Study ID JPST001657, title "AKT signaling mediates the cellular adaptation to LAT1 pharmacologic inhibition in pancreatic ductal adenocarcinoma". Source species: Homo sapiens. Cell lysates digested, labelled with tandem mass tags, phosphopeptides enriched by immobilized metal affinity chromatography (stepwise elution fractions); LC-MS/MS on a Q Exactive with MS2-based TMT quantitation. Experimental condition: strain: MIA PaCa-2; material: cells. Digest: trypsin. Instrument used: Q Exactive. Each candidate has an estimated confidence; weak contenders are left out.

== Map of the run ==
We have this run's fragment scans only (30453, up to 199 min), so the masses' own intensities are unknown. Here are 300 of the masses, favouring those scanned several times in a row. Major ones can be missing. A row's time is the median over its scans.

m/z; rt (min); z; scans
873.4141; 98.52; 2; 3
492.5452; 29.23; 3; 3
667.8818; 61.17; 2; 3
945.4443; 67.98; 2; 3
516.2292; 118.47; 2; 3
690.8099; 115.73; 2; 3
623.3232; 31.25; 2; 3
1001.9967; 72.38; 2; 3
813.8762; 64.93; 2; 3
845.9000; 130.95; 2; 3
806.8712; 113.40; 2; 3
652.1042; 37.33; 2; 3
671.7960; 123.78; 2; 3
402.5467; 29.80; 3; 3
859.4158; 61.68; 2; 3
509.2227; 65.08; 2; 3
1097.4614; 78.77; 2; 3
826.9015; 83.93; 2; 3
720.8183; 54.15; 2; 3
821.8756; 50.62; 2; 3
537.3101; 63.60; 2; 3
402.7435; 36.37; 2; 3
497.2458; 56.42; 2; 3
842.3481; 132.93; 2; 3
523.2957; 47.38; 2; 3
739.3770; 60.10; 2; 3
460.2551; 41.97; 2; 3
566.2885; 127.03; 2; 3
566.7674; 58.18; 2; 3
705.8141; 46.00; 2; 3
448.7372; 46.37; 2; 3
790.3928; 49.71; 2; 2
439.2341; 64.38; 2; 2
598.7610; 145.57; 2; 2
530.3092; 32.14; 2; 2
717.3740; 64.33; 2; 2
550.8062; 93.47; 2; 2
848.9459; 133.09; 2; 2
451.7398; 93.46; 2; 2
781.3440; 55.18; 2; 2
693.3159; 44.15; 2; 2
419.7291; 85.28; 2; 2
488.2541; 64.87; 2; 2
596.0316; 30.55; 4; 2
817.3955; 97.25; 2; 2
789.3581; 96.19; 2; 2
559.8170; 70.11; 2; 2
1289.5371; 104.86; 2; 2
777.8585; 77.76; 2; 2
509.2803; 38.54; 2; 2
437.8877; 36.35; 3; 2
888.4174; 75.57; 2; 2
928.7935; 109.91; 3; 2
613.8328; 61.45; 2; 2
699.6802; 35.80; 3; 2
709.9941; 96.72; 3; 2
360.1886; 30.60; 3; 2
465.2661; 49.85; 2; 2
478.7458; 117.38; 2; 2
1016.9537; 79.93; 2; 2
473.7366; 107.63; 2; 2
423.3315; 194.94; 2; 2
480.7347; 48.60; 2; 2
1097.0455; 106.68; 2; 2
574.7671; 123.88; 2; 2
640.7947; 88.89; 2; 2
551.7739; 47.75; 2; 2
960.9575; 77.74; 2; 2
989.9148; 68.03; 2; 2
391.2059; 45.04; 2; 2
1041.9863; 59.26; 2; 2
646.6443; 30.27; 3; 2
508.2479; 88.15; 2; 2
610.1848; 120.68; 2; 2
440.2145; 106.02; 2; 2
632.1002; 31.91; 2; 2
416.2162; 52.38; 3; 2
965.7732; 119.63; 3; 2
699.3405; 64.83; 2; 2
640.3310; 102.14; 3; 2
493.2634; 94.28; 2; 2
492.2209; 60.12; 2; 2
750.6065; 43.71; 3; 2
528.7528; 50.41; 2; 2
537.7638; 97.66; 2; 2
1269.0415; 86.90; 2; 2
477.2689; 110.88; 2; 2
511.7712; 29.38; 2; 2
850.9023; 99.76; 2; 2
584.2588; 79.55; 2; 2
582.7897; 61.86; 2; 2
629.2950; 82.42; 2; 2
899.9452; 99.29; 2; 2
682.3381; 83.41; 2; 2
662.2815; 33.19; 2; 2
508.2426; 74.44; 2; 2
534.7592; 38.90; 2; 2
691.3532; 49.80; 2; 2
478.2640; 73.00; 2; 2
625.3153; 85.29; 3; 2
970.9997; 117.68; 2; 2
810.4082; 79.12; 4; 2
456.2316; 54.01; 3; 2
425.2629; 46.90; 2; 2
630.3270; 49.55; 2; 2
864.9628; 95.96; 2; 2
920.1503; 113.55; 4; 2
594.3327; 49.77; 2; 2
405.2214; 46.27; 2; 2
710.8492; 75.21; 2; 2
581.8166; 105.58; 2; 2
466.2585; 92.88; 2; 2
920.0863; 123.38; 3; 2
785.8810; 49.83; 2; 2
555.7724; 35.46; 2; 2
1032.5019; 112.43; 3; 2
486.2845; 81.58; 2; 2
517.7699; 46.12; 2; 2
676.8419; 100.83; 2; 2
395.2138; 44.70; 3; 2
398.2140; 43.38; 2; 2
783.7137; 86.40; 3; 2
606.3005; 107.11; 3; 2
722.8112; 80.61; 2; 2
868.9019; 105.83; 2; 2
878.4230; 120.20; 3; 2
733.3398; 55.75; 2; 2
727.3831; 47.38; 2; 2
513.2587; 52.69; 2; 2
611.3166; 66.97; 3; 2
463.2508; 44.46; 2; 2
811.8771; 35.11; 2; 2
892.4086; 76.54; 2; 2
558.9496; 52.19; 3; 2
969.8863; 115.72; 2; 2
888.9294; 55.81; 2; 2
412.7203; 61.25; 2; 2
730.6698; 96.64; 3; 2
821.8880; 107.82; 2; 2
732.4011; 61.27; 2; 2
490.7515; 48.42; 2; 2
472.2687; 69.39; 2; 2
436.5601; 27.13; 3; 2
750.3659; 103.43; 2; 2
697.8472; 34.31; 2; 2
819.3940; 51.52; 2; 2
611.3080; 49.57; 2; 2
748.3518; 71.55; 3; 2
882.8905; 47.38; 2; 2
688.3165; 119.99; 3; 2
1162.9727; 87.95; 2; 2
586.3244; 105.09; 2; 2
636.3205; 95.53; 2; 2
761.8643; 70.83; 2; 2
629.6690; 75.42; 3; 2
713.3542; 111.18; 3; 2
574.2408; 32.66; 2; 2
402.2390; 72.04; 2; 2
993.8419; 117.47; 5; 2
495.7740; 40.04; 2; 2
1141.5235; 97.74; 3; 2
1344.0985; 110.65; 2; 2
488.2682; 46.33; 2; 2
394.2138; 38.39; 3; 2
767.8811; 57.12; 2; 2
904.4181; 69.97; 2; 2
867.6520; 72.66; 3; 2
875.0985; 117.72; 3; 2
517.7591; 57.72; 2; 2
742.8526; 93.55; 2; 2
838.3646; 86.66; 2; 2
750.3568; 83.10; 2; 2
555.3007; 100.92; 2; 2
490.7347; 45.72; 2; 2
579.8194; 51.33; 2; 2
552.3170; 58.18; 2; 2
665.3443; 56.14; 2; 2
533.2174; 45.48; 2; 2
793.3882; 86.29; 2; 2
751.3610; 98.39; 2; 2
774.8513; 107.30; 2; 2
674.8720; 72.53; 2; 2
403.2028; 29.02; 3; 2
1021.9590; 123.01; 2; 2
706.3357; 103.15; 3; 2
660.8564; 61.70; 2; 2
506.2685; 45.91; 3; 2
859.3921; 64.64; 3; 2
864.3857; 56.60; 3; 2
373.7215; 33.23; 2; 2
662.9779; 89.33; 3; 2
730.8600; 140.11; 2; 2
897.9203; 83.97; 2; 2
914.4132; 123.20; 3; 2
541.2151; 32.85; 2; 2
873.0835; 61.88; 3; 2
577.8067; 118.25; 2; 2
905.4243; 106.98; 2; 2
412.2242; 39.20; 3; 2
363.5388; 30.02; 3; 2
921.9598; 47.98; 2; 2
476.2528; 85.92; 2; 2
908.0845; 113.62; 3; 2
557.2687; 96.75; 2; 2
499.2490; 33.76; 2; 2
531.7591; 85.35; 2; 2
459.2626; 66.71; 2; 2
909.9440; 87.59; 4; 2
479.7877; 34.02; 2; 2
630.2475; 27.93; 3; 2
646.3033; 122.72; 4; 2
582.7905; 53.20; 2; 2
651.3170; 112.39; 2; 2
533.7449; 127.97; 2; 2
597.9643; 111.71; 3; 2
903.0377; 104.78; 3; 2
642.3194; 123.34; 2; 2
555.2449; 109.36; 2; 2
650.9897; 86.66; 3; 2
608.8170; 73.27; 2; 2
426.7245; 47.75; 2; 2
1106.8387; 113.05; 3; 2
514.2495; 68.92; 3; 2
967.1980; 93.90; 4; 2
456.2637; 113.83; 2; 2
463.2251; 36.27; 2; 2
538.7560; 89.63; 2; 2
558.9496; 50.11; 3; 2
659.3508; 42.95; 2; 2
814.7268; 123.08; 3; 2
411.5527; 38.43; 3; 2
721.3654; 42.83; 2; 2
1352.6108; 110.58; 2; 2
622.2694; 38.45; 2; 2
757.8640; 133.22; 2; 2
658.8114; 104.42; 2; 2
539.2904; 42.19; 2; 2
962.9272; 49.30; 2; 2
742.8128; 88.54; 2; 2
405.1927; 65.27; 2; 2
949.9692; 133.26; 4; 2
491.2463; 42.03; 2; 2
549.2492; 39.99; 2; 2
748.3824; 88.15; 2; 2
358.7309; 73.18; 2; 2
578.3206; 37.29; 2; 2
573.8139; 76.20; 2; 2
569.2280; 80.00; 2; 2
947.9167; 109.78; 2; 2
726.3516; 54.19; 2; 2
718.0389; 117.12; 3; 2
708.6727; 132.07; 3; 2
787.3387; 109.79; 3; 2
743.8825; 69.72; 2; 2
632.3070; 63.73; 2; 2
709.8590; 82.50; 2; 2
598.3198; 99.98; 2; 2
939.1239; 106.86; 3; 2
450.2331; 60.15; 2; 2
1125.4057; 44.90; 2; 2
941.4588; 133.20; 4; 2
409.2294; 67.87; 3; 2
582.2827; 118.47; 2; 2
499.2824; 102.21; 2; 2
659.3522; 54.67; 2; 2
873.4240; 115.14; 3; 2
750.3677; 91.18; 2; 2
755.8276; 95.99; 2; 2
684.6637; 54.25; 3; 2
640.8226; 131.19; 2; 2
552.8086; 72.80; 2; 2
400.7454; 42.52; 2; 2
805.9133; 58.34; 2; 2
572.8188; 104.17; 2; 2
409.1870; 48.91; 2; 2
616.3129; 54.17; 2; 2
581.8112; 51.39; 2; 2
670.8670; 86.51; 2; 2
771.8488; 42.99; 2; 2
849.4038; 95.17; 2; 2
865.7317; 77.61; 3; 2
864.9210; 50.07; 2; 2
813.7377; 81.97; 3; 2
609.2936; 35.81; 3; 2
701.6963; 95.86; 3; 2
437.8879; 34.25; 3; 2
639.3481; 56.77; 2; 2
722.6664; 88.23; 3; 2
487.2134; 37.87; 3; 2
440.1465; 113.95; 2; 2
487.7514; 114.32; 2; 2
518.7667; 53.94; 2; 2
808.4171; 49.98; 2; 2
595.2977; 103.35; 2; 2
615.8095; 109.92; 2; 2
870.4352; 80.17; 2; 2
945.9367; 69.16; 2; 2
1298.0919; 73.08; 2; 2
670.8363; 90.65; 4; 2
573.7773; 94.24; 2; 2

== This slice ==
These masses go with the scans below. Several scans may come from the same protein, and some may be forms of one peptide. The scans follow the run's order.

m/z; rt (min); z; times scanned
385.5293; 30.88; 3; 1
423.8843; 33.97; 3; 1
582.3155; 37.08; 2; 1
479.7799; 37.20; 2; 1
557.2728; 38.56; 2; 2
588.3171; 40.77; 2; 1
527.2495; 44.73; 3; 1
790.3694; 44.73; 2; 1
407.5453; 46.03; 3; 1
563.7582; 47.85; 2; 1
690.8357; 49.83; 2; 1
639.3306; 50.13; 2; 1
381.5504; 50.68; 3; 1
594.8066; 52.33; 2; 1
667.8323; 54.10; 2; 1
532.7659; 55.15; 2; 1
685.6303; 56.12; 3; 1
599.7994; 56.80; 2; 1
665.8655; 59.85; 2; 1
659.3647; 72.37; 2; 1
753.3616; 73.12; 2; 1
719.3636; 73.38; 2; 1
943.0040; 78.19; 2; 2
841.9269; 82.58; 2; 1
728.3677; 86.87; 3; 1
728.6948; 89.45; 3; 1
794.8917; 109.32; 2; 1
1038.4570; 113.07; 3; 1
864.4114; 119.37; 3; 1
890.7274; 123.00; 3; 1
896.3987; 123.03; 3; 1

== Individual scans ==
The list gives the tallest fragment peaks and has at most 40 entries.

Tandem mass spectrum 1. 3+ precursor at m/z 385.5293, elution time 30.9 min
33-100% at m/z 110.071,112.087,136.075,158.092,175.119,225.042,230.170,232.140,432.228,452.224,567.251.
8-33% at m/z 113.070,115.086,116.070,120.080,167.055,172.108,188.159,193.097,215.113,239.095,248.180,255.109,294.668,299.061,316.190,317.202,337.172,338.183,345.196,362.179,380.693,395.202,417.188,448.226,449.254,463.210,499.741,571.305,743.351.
Sequence: (tmt)-SDRDGYGR
Match probability: 0.99
Not ruled out: none
Ions assigned: 112.087 (immonium R-NH3), 136.075 (immonium Y), 158.092 (y1-NH3+), 175.119 (y1+), 215.113 (y2-NH3+), 230.170 (tag ion), 232.140 (y2+), 294.668 (b3++), 317.202 (b1+), 362.179 (y6++), 380.693 (b5++), 395.202 (y3+), 432.228 (b2+), 452.224 (y4+), 567.251 (y5+), 571.305 (b3-NH3+), 743.351 (b5-NH3+)

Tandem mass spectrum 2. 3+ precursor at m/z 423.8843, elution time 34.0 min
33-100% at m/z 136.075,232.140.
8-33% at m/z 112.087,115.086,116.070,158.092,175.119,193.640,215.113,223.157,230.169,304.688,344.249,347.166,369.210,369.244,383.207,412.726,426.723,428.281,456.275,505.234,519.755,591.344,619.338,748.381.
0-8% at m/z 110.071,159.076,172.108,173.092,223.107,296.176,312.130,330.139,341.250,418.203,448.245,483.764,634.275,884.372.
Sequence: (tmt)-RSYESAN(deam)GR
Match probability: 0.99
Not ruled out: none
Ions assigned: 112.087 (immonium R-NH3), 136.075 (immonium Y), 158.092 (y1-NH3+), 159.076 (internal-SA), 175.119 (y1+), 193.640 (b1++), 215.113 (y2-NH3+), 230.169 (tag ion), 232.140 (y2+), 330.139 (y3-NH3+), 347.166 (y3+), 383.207 (b4++), 418.203 (y4+), 426.723 (b5++), 456.275 (b2-NH3+), 505.234 (y5+), 519.755 (b7++), 619.338 (b3-NH3+), 634.275 (y6+), 748.381 (b4-NH3+), 884.372 (y8+)

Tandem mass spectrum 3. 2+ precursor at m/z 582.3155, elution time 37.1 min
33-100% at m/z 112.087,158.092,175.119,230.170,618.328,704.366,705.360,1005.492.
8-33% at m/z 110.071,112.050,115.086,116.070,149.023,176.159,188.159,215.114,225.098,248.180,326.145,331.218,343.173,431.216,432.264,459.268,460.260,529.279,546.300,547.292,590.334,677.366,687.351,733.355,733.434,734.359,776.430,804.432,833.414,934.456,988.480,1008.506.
Sequence: (tmt)-TESASVQGR
Match probability: 0.99
Not ruled out: none
Ions assigned: 112.087 (immonium R-NH3), 158.092 (y1-NH3+), 175.119 (y1+), 215.114 (y2-NH3+), 230.170 (tag ion), 331.218 (b1+), 343.173 (y3-NH3+), 432.264 (a2+), 459.268 (y4+), 460.260 (b2+), 529.279 (b3-H2O+), 546.300 (y5+), 547.292 (b3+), 590.334 (a4+), 618.328 (b4+), 677.366 (a5+), 687.351 (b5-H2O+), 704.366 (y7+), 705.360 (b5+), 776.430 (a6+), 804.432 (b6+), 833.414 (y8+)

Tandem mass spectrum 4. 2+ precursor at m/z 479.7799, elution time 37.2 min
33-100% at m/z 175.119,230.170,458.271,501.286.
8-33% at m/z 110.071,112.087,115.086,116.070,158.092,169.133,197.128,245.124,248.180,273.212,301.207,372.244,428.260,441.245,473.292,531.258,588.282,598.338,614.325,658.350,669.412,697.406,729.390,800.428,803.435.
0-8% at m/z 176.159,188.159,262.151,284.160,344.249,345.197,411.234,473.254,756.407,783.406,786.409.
Sequence: (tmt)-AAEPVSR
Match probability: 0.99
Not ruled out: none
Ions assigned: 112.087 (immonium R-NH3), 158.092 (y1-NH3+), 169.133 (internal-PV-CO), 175.119 (y1+), 197.128 (internal-PV), 230.170 (tag ion), 245.124 (y2-NH3+), 262.151 (y2+), 273.212 (a1+), 284.160 (internal-PVS), 301.207 (b1+), 344.249 (a2+), 372.244 (b2+), 441.245 (y4-NH3+), 458.271 (y4+), 473.292 (a3+), 501.286 (b3+), 598.338 (b4+), 658.350 (y6+), 669.412 (a5+), 697.406 (b5+)

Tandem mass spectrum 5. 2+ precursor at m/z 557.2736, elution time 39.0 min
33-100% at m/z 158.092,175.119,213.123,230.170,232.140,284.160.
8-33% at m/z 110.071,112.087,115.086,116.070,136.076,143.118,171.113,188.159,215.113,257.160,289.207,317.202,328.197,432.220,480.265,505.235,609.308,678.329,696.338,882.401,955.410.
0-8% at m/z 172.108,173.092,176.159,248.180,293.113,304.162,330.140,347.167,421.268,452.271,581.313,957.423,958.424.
Against scan 2, this peptide measures about 156.10 Da lighter. Shared peaks include scan 2's y1+, y2+, y3+ and y5+.
Sequence: (tmt)-SYESAN(deam)GR
Match probability: 0.99
Not ruled out: none
Ions assigned: 112.087 (immonium R-NH3), 136.076 (immonium Y), 158.092 (y1-NH3+), 175.119 (y1+), 215.113 (y2-NH3+), 230.170 (tag ion), 232.140 (y2+), 289.207 (a1+), 293.113 (internal-YE), 317.202 (b1+), 330.140 (y3-NH3+), 347.167 (y3+), 452.271 (a2+), 480.265 (b2+), 505.235 (y5+), 581.313 (a3+), 609.308 (b3+), 678.329 (b4-H2O+), 696.338 (b4+), 882.401 (b6+)

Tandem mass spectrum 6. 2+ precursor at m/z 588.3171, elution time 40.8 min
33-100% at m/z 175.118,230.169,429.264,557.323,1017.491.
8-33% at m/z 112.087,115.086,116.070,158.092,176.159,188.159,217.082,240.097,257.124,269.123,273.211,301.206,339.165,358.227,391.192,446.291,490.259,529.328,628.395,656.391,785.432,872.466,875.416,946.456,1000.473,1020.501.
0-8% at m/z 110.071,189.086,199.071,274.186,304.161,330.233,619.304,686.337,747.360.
Sequence: (tmt)-AQQVESER
Match probability: 0.99
Not ruled out: none
Ions assigned: 112.087 (immonium R-NH3), 158.092 (y1-NH3+), 175.118 (y1+), 189.086 (internal-ES-CO), 199.071 (internal-ES-H2O), 217.082 (internal-ES), 230.169 (tag ion), 257.124 (internal-QQ), 273.211 (a1+), 301.206 (b1+), 304.161 (y2+), 391.192 (y3+), 429.264 (b2+), 529.328 (a3+), 557.323 (b3+), 619.304 (y5+), 628.395 (a4+), 656.391 (b4+), 747.360 (y6+), 785.432 (b5+), 872.466 (b6+), 875.416 (y7+)

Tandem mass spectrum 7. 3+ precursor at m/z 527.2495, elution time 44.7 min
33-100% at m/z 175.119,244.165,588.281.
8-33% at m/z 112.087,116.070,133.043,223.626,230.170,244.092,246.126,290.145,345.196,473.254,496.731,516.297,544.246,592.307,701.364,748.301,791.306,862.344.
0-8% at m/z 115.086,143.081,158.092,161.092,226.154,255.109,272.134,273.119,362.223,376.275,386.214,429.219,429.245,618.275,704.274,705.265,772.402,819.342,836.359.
Sequence: (tmt)-DQDLASC(cam)DRDR
Match probability: 0.99
Not ruled out: none
Ions assigned: 112.087 (immonium R-NH3), 133.043 (immonium C(cam)), 158.092 (y1-NH3+), 175.119 (y1+), 223.626 (y3++), 230.170 (tag ion), 244.092 (internal-QD), 272.134 (y2-H2O+), 273.119 (y2-NH3+), 290.145 (y2+), 345.196 (b1+), 429.219 (y3-NH3+), 473.254 (b2+), 496.731 (y8++), 544.246 (y4-NH3+), 588.281 (b3+), 618.275 (y10++), 701.364 (b4+), 704.274 (y5-NH3+), 772.402 (b5+), 791.306 (y6-NH3+), 862.344 (y7-NH3+)

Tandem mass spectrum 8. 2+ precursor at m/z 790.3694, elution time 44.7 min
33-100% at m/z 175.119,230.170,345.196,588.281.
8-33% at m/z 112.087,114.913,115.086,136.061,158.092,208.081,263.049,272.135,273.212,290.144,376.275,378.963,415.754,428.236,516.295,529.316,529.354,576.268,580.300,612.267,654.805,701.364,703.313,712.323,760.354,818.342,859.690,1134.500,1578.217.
Same neutral mass as scan 7, at another charge and at about the same time. Shared peaks include that scan's b1+, b3+, b4+, y1+ and y2+.
Sequence: (tmt)-DQDLASC(cam)DRDR
Match probability: 0.99
Not ruled out: none
Ions assigned: 112.087 (immonium R-NH3), 158.092 (y1-NH3+), 175.119 (y1+), 230.170 (tag ion), 272.135 (y2-H2O+), 290.144 (y2+), 345.196 (b1+), 428.236 (y3-H2O+), 588.281 (b3+), 701.364 (b4+), 703.313 (b10++), 1134.500 (b8+)

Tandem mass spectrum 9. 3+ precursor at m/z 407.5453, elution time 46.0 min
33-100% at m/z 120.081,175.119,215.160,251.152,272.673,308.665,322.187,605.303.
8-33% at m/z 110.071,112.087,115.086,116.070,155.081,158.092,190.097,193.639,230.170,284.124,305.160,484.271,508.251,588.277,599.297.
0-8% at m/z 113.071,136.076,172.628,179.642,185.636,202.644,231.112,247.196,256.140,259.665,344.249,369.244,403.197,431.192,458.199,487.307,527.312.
Sequence: (tmt)-RDDPGEFR
Match probability: 0.99
Not ruled out: none
Ions assigned: 112.087 (immonium R-NH3), 120.081 (immonium F), 155.081 (internal-PG), 158.092 (y1-NH3+), 175.119 (y1+), 193.639 (b1++), 230.170 (tag ion), 251.152 (b2++), 284.124 (internal-PGE), 305.160 (y2-NH3+), 308.665 (b3++), 322.187 (y2+), 431.192 (internal-PGEF), 484.271 (b2-NH3+), 508.251 (y4+), 588.277 (y5-NH3+), 599.297 (b3-NH3+), 605.303 (y5+)

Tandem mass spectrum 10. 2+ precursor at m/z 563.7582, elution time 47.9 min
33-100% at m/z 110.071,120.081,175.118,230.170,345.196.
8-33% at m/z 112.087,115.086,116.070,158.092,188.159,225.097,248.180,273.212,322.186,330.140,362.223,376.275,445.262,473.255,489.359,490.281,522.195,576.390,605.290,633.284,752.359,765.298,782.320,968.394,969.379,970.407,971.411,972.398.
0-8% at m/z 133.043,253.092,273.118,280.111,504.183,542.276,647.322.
Sequence: (tmt)-DQC(cam)FGDR
Match probability: 0.90
Not ruled out: none
Ions assigned: 112.087 (immonium R-NH3), 120.081 (immonium F), 133.043 (immonium C(cam)), 158.092 (y1-NH3+), 175.118 (y1+), 230.170 (tag ion), 273.118 (y2-NH3+), 330.140 (y3-NH3+), 345.196 (b1+), 445.262 (a2+), 473.255 (b2+), 605.290 (a3+), 633.284 (b3+), 765.298 (y6-NH3+), 782.320 (y6+)

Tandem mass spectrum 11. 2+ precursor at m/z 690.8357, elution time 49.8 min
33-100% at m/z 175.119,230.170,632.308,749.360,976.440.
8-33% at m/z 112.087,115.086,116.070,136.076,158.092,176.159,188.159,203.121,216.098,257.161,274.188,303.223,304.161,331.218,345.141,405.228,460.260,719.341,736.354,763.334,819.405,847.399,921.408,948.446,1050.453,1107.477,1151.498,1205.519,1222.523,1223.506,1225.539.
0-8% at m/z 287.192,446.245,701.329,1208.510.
Sequence: (tmt)-TEGDSQEMVR
Match probability: 0.99
Not ruled out: none
Ions assigned: 112.087 (immonium R-NH3), 158.092 (y1-NH3+), 175.119 (y1+), 216.098 (internal-SQ), 230.170 (tag ion), 257.161 (y2-NH3+), 274.188 (y2+), 303.223 (a1+), 331.218 (b1+), 345.141 (internal-SQE), 405.228 (y3+), 460.260 (b2+), 632.308 (b4+), 701.329 (b5-H2O+), 719.341 (b5+), 749.360 (y6+), 819.405 (a6+), 847.399 (b6+), 921.408 (y8+), 948.446 (a7+), 976.440 (b7+), 1050.453 (y9+), 1107.477 (b8+)

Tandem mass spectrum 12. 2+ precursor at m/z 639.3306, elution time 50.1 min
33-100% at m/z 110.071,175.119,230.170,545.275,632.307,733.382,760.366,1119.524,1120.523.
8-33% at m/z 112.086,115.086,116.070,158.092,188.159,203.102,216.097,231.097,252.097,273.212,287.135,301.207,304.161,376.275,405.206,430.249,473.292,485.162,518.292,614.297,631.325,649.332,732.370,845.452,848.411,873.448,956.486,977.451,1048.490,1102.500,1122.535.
Sequence: (tmt)-AEN(deam)SQLTER
Match probability: 0.99
Not ruled out: none
Ions assigned: 112.086 (immonium R-NH3), 158.092 (y1-NH3+), 175.119 (y1+), 203.102 (internal-TE-CO), 216.097 (internal-SQ), 230.170 (tag ion), 231.097 (internal-TE), 273.212 (a1+), 287.135 (y2-NH3+), 301.207 (b1+), 304.161 (y2+), 405.206 (y3+), 430.249 (b2+), 518.292 (y4+), 545.275 (b3+), 614.297 (b4-H2O+), 632.307 (b4+), 732.370 (a5+), 733.382 (y6+), 760.366 (b5+), 845.452 (a6+), 848.411 (y7+), 873.448 (b6+), 956.486 (b7-H2O+), 977.451 (y8+)

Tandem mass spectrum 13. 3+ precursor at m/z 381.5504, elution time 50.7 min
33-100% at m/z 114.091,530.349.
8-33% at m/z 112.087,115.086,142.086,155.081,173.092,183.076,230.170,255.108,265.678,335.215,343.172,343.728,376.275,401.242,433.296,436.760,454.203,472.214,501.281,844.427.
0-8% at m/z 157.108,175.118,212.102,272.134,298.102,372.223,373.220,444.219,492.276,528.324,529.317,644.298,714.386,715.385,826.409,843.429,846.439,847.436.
Sequence: (ac)-VEADRPGK(tmt)
Match probability: 0.99
Not ruled out: none
Ions assigned: 112.087 (immonium R-NH3), 114.091 (a1+), 142.086 (b1+), 155.081 (internal-PG), 230.170 (tag ion), 265.678 (y3++), 272.134 (internal-DR), 335.215 (y4-NH3++), 343.172 (internal-ADR), 343.728 (y4++), 376.275 (y1+), 401.242 (y5++), 433.296 (y2+), 436.760 (y6++), 472.214 (internal-EADR), 492.276 (y7-H2O++), 501.281 (y7++), 530.349 (y3+)

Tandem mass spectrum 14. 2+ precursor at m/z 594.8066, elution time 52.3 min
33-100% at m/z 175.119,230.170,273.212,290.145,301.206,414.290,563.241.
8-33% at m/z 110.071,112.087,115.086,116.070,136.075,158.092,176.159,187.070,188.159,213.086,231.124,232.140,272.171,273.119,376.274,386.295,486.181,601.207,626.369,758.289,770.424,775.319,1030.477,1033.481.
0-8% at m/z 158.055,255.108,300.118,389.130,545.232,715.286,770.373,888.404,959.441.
Sequence: (tmt)-ALPDSGEDR
Match probability: 0.99
Not ruled out: none
Ions assigned: 112.087 (immonium R-NH3), 158.092 (y1-NH3+), 175.119 (y1+), 187.070 (internal-GE), 213.086 (internal-PD), 230.170 (tag ion), 273.119 (y2-NH3+), 273.212 (a1+), 290.145 (y2+), 300.118 (internal-PDS), 301.206 (b1+), 386.295 (a2+), 389.130 (internal-DSGE), 414.290 (b2+), 486.181 (internal-PDSGE), 545.232 (y5-H2O+), 563.241 (y5+), 601.207 (internal-PDSGED), 626.369 (b4+), 758.289 (y7-NH3+), 770.424 (b6+), 775.319 (y7+), 888.404 (y8+)

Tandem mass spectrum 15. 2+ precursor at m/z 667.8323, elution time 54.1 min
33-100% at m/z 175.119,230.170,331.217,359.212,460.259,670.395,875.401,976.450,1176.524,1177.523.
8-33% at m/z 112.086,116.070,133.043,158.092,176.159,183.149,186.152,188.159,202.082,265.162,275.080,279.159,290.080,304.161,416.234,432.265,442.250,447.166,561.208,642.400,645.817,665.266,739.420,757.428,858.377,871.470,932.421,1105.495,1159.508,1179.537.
Sequence: (tmt)-ETPLSNC(cam)ER
Match probability: 0.99
Not ruled out: none
Ions assigned: 112.086 (immonium R-NH3), 133.043 (immonium C(cam)), 158.092 (y1-NH3+), 175.119 (y1+), 202.082 (internal-SN), 230.170 (tag ion), 275.080 (internal-NC(cam)), 290.080 (internal-C(cam)E), 304.161 (y2+), 331.217 (a1+), 359.212 (b1+), 432.265 (a2+), 442.250 (b2-H2O+), 447.166 (y3-NH3+), 460.259 (b2+), 561.208 (y4-NH3+), 642.400 (a4+), 665.266 (y5+), 670.395 (b4+), 739.420 (b5-H2O+), 757.428 (b5+), 858.377 (y7-NH3+), 871.470 (b6+), 875.401 (y7+), 976.450 (y8+)

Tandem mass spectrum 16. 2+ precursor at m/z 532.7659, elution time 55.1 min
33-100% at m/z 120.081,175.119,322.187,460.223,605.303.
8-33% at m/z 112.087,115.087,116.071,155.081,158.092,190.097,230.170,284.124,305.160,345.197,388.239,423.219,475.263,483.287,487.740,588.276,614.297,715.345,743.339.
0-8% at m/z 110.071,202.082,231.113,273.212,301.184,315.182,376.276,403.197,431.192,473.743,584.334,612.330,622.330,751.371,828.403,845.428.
Against scan 9, the neutral mass is about 156.10 Da lighter. Recurring here: scan 9's y1+, y2+ and y5+.
Sequence: (tmt)-DDPGEFR
Match probability: 0.99
Not ruled out: none
Ions assigned: 112.087 (immonium R-NH3), 120.081 (immonium F), 155.081 (internal-PG), 158.092 (y1-NH3+), 175.119 (y1+), 230.170 (tag ion), 284.124 (internal-PGE), 305.160 (y2-NH3+), 322.187 (y2+), 345.197 (b1+), 431.192 (internal-PGEF), 460.223 (b2+), 588.276 (y5-NH3+), 605.303 (y5+), 614.297 (b4+), 715.345 (a5+), 743.339 (b5+)

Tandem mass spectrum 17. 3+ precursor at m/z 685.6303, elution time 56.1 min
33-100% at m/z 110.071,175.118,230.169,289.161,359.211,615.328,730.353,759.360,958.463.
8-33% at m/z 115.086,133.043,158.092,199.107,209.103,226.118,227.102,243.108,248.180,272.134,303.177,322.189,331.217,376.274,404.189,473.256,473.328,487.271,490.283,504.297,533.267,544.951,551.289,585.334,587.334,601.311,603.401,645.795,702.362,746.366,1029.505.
Sequence: (tmt)-EQQMC(cam)ETC(cam)PETEQR
Match probability: 0.99
Not ruled out: none
Ions assigned: 133.043 (immonium C(cam)), 158.092 (y1-NH3+), 175.118 (y1+), 230.169 (tag ion), 303.177 (y2+), 331.217 (a1+), 359.211 (b1+), 487.271 (b2+), 533.267 (y4+), 587.334 (a3+), 615.328 (b3+), 746.366 (b4+), 759.360 (y6+)

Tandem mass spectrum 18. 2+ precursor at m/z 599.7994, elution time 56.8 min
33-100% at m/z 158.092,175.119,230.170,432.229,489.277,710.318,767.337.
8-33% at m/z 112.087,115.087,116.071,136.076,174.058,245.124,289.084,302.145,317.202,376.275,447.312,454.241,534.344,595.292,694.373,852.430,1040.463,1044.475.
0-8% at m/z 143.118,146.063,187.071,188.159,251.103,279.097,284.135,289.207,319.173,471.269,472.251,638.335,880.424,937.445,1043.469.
Sequence: (tmt)-SDYDGIGSR
Match probability: 0.99
Not ruled out: none
Ions assigned: 112.087 (immonium R-NH3), 136.076 (immonium Y), 158.092 (y1-NH3+), 175.119 (y1+), 230.170 (tag ion), 245.124 (y2-NH3+), 251.103 (internal-DY-CO), 279.097 (internal-DY), 289.207 (a1+), 302.145 (y3-NH3+), 317.202 (b1+), 319.173 (y3+), 432.229 (b2+), 471.269 (y5-H2O+), 472.251 (y5-NH3+), 489.277 (y5+), 595.292 (b3+), 710.318 (b4+), 767.337 (b5+), 852.430 (a6+), 880.424 (b6+), 937.445 (b7+)

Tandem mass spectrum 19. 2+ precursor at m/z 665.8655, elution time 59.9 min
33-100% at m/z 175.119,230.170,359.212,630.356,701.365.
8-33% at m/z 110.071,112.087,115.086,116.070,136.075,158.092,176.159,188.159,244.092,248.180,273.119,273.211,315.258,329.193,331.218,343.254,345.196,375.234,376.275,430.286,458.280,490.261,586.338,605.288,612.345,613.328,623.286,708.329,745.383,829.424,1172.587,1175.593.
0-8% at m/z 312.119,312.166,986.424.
Sequence: (tmt)-EVQN(deam)QLVDR
Match probability: 0.90
Not ruled out: none
Ions assigned: 112.087 (immonium R-NH3), 158.092 (y1-NH3+), 175.119 (y1+), 230.170 (tag ion), 244.092 (internal-QN(deam)), 273.119 (y2-NH3+), 331.218 (a1+), 359.212 (b1+), 430.286 (a2+), 458.280 (b2+), 586.338 (b3+), 612.345 (y5-H2O+), 613.328 (y5-NH3+), 630.356 (y5+), 701.365 (b4+), 745.383 (y6+), 829.424 (b5+)

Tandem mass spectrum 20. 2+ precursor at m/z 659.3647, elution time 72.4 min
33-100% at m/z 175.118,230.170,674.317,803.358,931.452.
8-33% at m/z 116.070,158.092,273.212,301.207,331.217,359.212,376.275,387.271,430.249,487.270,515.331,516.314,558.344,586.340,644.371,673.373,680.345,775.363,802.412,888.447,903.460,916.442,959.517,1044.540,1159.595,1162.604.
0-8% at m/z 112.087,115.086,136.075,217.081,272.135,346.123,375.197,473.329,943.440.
Sequence: (tmt)-EQVSEELVR
Match probability: 0.99
Not ruled out: none
Ions assigned: 112.087 (immonium R-NH3), 158.092 (y1-NH3+), 175.118 (y1+), 217.081 (internal-SE), 230.170 (tag ion), 331.217 (a1+), 346.123 (internal-SEE), 359.212 (b1+), 387.271 (y3+), 487.270 (b2+), 516.314 (y4+), 558.344 (a3+), 586.340 (b3+), 673.373 (b4+), 802.412 (b5+), 903.460 (a6+), 931.452 (b6+), 959.517 (y8+), 1044.540 (b7+)

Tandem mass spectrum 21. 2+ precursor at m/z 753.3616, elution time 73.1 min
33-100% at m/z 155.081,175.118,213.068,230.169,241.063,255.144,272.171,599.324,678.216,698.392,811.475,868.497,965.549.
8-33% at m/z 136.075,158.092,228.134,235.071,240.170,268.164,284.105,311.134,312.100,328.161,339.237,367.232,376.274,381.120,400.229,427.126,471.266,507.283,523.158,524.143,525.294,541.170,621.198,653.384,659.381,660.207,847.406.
Sequence: unidentified

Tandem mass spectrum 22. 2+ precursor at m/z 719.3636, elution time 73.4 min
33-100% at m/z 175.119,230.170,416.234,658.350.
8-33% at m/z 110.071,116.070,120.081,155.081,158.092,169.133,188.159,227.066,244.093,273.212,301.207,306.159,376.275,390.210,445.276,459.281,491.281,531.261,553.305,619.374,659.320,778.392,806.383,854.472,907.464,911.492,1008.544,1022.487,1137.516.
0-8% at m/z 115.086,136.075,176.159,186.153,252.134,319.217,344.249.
Sequence: (tmt)-AN(deam)DQFLESQR
Match probability: 0.99
Not ruled out: none
Ions assigned: 120.081 (immonium F), 158.092 (y1-NH3+), 175.119 (y1+), 230.170 (tag ion), 273.212 (a1+), 301.207 (b1+), 390.210 (y3+), 416.234 (b2+), 531.261 (b3+), 659.320 (b4+), 778.392 (a5+), 806.383 (b5+), 907.464 (y7+), 1022.487 (y8+), 1137.516 (y9+)

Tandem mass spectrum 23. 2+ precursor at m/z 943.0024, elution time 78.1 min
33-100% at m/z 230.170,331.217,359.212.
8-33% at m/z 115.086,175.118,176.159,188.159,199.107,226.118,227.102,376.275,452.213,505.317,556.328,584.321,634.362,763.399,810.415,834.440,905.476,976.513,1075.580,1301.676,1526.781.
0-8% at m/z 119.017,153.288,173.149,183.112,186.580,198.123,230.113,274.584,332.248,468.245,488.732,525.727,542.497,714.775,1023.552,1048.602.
Sequence: (tmt)-EPQPEVAAAEEEK(tmt)
Match probability: 0.99
Not ruled out: none
Ions assigned: 198.123 (internal-PQ-CO), 199.107 (internal-PE-CO), 226.118 (internal-PQ), 227.102 (internal-PE), 230.170 (tag ion), 331.217 (a1+), 359.212 (b1+), 376.275 (y1+), 452.213 (internal-PQPE), 468.245 (internal-PEVAA), 505.317 (y2+), 556.328 (a3+), 584.321 (b3+), 634.362 (y3+), 763.399 (y4+), 810.415 (b5+), 834.440 (y5+), 905.476 (y6+), 976.513 (y7+), 1075.580 (y8+), 1301.676 (y10+), 1526.781 (y12+)

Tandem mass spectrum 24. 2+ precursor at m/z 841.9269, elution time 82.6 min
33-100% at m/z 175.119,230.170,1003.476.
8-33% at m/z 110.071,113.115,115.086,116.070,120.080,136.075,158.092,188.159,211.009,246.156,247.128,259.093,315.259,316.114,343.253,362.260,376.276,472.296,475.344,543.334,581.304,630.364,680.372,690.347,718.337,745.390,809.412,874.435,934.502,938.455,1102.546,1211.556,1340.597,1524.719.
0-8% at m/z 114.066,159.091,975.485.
Sequence: (tmt)-LEASDEEVYTAAR
Match probability: 0.99
Not ruled out: none
Ions assigned: 136.075 (immonium Y), 158.092 (y1-NH3+), 175.119 (y1+), 230.170 (tag ion), 246.156 (y2+), 259.093 (internal-EE), 315.259 (a1+), 343.253 (b1+), 472.296 (b2+), 543.334 (b3+), 581.304 (y5+), 630.364 (b4+), 680.372 (y6+), 745.390 (b5+), 809.412 (y7+), 874.435 (b6+), 938.455 (y8+), 975.485 (a7+), 1003.476 (b7+), 1102.546 (b8+), 1211.556 (y11+), 1340.597 (y12+)

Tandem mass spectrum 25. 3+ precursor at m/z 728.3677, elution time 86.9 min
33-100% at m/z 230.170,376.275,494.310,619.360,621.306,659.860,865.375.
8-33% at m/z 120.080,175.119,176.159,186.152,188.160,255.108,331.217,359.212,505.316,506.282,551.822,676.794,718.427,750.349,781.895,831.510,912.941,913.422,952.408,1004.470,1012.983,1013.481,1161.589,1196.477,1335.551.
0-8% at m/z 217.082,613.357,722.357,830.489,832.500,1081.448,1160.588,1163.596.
Sequence: (tmt)-EFDEDSEDRLVNEK(tmt)
Match probability: 0.99
Not ruled out: none
Ions assigned: 120.080 (immonium F), 217.082 (internal-SE), 230.170 (tag ion), 331.217 (a1+), 359.212 (b1+), 376.275 (y1+), 494.310 (y6++), 505.316 (y2+), 506.282 (b2+), 551.822 (y7++), 619.360 (y3+), 621.306 (b3+), 659.860 (y9++), 676.794 (b9++), 718.427 (y4+), 722.357 (precursor-H2O+++), 750.349 (b4+), 781.895 (y11++), 831.510 (y5+), 865.375 (b5+), 912.941 (y13++), 952.408 (b6+), 1081.448 (b7+), 1196.477 (b8+), 1335.551 (b9-NH3+)

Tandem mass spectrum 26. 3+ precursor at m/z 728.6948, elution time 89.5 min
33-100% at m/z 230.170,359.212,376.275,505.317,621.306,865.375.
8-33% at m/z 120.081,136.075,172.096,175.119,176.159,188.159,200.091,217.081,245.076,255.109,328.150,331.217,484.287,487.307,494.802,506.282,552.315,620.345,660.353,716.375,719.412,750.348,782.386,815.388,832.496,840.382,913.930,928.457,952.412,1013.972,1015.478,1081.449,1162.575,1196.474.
Against scan 25, the neutral mass is about 0.98 Da heavier. Recurring here: scan 25's b3+, b4+, b5+, b6+, b7+, b8+, y1+ and y2+. Shifted by that mass, divided by the ion's charge: that scan's y3+ to 620.345, y4+ to 719.412, y5+ to 832.496, y6++ to 494.802, y7++ to 552.315.
Sequence: (tmt)-EFDEDSEDRLVN(deam)EK(tmt)
Match probability: 0.99
Not ruled out: none
Ions assigned: 120.081 (immonium F), 217.081 (internal-SE), 230.170 (tag ion), 245.076 (internal-DE), 331.217 (a1+), 359.212 (b1+), 376.275 (y1+), 484.287 (internal-DRLV), 487.307 (y2-H2O+), 494.802 (y6++), 505.317 (y2+), 506.282 (b2+), 552.315 (y7++), 620.345 (y3+), 621.306 (b3+), 660.353 (y9++), 719.412 (y4+), 750.348 (b4+), 782.386 (y11++), 832.496 (y5+), 840.382 (b12++), 865.375 (b5+), 952.412 (b6+), 1081.449 (b7+), 1196.474 (b8+)

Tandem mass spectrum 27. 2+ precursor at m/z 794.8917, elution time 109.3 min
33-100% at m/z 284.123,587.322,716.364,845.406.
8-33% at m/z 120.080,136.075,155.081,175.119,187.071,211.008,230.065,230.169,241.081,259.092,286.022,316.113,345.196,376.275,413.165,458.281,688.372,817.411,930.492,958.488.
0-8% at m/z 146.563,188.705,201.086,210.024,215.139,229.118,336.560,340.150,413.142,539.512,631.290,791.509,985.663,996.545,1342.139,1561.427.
Sequence: (tmt)-DLEEELPGEELS
Match probability: 0.98
Not ruled out: none
Ions assigned: 230.169 (tag ion), 284.123 (internal-PGE), 316.113 (internal-GEE), 345.196 (b1+), 413.165 (internal-PGEE), 458.281 (b2+), 587.322 (b3+), 631.290 (y6+), 688.372 (a4+), 716.364 (b4+), 817.411 (a5+), 845.406 (b5+), 930.492 (a6+), 958.488 (b6+)

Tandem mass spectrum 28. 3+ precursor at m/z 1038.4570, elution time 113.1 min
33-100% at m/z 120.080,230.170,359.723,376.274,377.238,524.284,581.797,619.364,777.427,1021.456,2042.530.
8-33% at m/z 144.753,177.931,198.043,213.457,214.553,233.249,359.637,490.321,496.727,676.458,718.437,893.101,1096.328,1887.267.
Sequence: (tmt)-FLESAAADFS(ph)DEDEDDDVDGREK(tmt)
Match probability: 0.60
Not ruled out: (tmt)-FLES(ph)AAADFSDEDEDDDVDGREK(tmt) [0.25]
Localization is not certain.
Ions assigned, assuming the first: 120.080 (immonium F), 230.170 (tag ion), 359.723 (y4++), 376.274 (y1+), 377.238 (b1+), 490.321 (b2+), 524.284 (y7++), 581.797 (y8++), 619.364 (b3+), 718.437 (y4+), 777.427 (b5+)

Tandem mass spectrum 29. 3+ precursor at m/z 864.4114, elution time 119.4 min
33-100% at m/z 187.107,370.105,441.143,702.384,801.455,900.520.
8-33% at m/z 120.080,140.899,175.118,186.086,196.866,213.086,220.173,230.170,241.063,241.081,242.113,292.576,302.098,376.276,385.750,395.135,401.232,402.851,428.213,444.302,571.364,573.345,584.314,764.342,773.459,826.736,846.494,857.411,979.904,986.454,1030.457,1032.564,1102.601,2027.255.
Sequence: (tmt)-TLEEVVMAEEEDEGTDRPGSPA isolated at M+1
Match probability: 0.99
Not ruled out: none
Ions assigned: 187.107 (y2+), 230.170 (tag ion), 242.113 (internal-PGS), 302.098 (internal-DEG), 428.213 (y5+), 444.302 (b2+), 573.345 (b3+), 584.314 (y6+), 702.384 (b4+), 773.459 (a5+), 801.455 (b5+), 857.411 (y9+), 900.520 (b6+), 986.454 (y10+), 1102.601 (b8+)

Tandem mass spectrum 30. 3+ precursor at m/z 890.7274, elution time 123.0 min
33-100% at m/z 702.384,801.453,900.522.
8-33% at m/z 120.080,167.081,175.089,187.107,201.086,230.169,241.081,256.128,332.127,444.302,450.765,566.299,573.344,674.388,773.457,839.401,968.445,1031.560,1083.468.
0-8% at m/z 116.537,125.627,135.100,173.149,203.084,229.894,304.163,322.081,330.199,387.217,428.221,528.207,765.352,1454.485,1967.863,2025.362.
Sequence: (tmt)-TLEEVVMAEEEDEGTDRPGS(ph)PA
Match probability: 0.95
Not ruled out: none
Ions assigned: 175.089 (internal-MA-CO), 187.107 (y2+), 201.086 (internal-AE), 203.084 (internal-MA), 230.169 (tag ion), 256.128 (y3-H3PO4+), 322.081 (internal-PGS(ph)), 332.127 (internal-MAE), 444.302 (b2+), 566.299 (y6-H3PO4+), 573.344 (b3+), 674.388 (a4+), 702.384 (b4+), 773.457 (a5+), 801.453 (b5+), 839.401 (y9-H3PO4+), 900.522 (b6+), 968.445 (y10-H3PO4+), 1031.560 (b7+), 1083.468 (y11-H3PO4+)

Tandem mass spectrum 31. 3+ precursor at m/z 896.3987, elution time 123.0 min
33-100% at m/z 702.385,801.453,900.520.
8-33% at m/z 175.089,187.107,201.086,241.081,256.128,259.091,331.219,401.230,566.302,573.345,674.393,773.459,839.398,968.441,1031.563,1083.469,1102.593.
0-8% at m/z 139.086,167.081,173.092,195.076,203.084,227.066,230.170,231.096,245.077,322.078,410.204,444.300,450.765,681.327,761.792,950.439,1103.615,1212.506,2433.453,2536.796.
Sequence: (tmt)-TLEEVVM(ox)AEEEDEGTDRPGS(ph)PA isolated at M+1
Match probability: 0.99
Not ruled out: none
Ions assigned: 173.092 (internal-AE-CO), 187.107 (y2+), 201.086 (internal-AE), 227.066 (internal-ED-H2O), 230.170 (tag ion), 231.096 (internal-EE-CO), 241.081 (internal-EE-H2O), 245.077 (internal-ED), 256.128 (y3-H3PO4+), 259.091 (internal-EE), 322.078 (internal-PGS(ph)), 331.219 (b1+), 410.204 (y5-H3PO4+), 444.300 (b2+), 566.302 (y6-H3PO4+), 573.345 (b3+), 674.393 (a4+), 681.327 (y7-H3PO4+), 702.385 (b4+), 773.459 (a5+), 801.453 (b5+), 839.398 (y9-H3PO4+), 900.520 (b6+), 968.441 (y10-H3PO4+), 1083.469 (y11-H3PO4+), 1212.506 (y12-H3PO4+)

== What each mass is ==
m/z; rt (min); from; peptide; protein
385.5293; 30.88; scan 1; (tmt)-SDRDGYGR; RBMX
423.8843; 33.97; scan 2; (tmt)-RSYESAN(deam)GR; LUC7L2
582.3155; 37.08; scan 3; (tmt)-TESASVQGR; RRBP1
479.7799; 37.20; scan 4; (tmt)-AAEPVSR; SEPTIN9
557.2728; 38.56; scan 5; (tmt)-SYESAN(deam)GR; LUC7L2
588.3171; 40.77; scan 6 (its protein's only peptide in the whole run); (tmt)-AQQVESER; CIP2A (rests on one peptide)
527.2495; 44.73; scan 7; (tmt)-DQDLASC(cam)DRDR; LUC7L2
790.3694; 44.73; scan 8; (tmt)-DQDLASC(cam)DRDR; LUC7L2
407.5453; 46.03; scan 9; (tmt)-RDDPGEFR; HECTD1
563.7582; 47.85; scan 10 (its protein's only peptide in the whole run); (tmt)-DQC(cam)FGDR; TMEM259 (rests on one peptide)
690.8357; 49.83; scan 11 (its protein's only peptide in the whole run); (tmt)-TEGDSQEMVR; IKBKB (rests on one peptide)
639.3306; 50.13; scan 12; (tmt)-AEN(deam)SQLTER; RRBP1
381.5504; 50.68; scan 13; (ac)-VEADRPGK(tmt); RBMX (or a close relative)
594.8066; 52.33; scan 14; (tmt)-ALPDSGEDR; STRN
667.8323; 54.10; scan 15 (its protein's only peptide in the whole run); (tmt)-ETPLSNC(cam)ER; EXOSC9 (rests on one peptide)
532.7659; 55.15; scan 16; (tmt)-DDPGEFR; HECTD1
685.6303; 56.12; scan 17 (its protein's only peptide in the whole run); (tmt)-EQQMC(cam)ETC(cam)PETEQR; DHX32 (rests on one peptide)
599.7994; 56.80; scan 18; (tmt)-SDYDGIGSR; DDX3X
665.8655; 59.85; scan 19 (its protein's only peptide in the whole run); (tmt)-EVQN(deam)QLVDR; CIP2A (rests on one peptide)
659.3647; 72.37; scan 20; (tmt)-EQVSEELVR; RABEP1
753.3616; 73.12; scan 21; unlabelled; -
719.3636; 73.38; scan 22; (tmt)-AN(deam)DQFLESQR; RABEP1
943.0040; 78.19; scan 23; (tmt)-EPQPEVAAAEEEK(tmt); SLC16A3
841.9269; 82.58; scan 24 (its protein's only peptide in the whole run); (tmt)-LEASDEEVYTAAR; ABCB8 (rests on one peptide)
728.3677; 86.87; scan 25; (tmt)-EFDEDSEDRLVNEK(tmt); SEPTIN9
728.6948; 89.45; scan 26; (tmt)-EFDEDSEDRLVN(deam)EK(tmt); SEPTIN9
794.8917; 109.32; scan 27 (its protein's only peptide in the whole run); (tmt)-DLEEELPGEELS; FOXP4 (rests on one peptide)
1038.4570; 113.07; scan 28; (tmt)-FLESAAADFS(ph)DEDEDDDVDGREK(tmt) (site uncertain); STRN
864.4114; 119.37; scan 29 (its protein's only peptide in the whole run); (tmt)-TLEEVVMAEEEDEGTDRPGSPA isolated at M+1; SAC3D1 (rests on one peptide)
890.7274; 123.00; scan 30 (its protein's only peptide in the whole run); (tmt)-TLEEVVMAEEEDEGTDRPGS(ph)PA; SAC3D1 (rests on one peptide)
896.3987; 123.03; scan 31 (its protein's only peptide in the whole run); (tmt)-TLEEVVM(ox)AEEEDEGTDRPGS(ph)PA isolated at M+1; SAC3D1 (rests on one peptide)

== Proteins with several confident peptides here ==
- Scans 1 and 13: 2 peptides of RNA-binding motif protein, X chromosome (RBMX, P38159). These scans cover residues 2-9 and 261-268 of its 391 residues. 1 of the peptides could also come from a close relative.
- Scans 2, 5, 7 and 8: 3 peptides of Putative RNA-binding protein Luc7-like 2 (LUC7L2, Q9Y383). These scans cover residues 342-352 and 369-377 of its 392 residues.
- Scans 3 and 12: 2 peptides of Ribosome-binding protein 1 (RRBP1, Q9P2E9). These scans cover residues 600-608 and 948-956 of its 1410 residues.
- Scans 4, 25 and 26: 2 peptides of Septin-9 (SEPTIN9, Q9UHD8). These scans cover residues 100-106 and 477-490 of its 586 residues.
- Scans 6 and 19: 2 peptides of Protein CIP2A (CIP2A, Q8TCG1). These scans cover residues 695-702 and 789-797 of its 905 residues.
- Scans 9 and 16: 2 peptides of E3 ubiquitin-protein ligase HECTD1 (HECTD1, Q9ULT8). These scans cover residues 2117-2124 of its 2610 residues.
- Scans 14 and 28: 2 peptides of Striatin (STRN, O43815). These scans cover residues 236-258 and 271-279 of its 780 residues.
- Scans 20 and 22: 2 peptides of Rab GTPase-binding effector protein 1 (RABEP1, Q15276). These scans cover residues 283-292 and 636-644 of its 862 residues.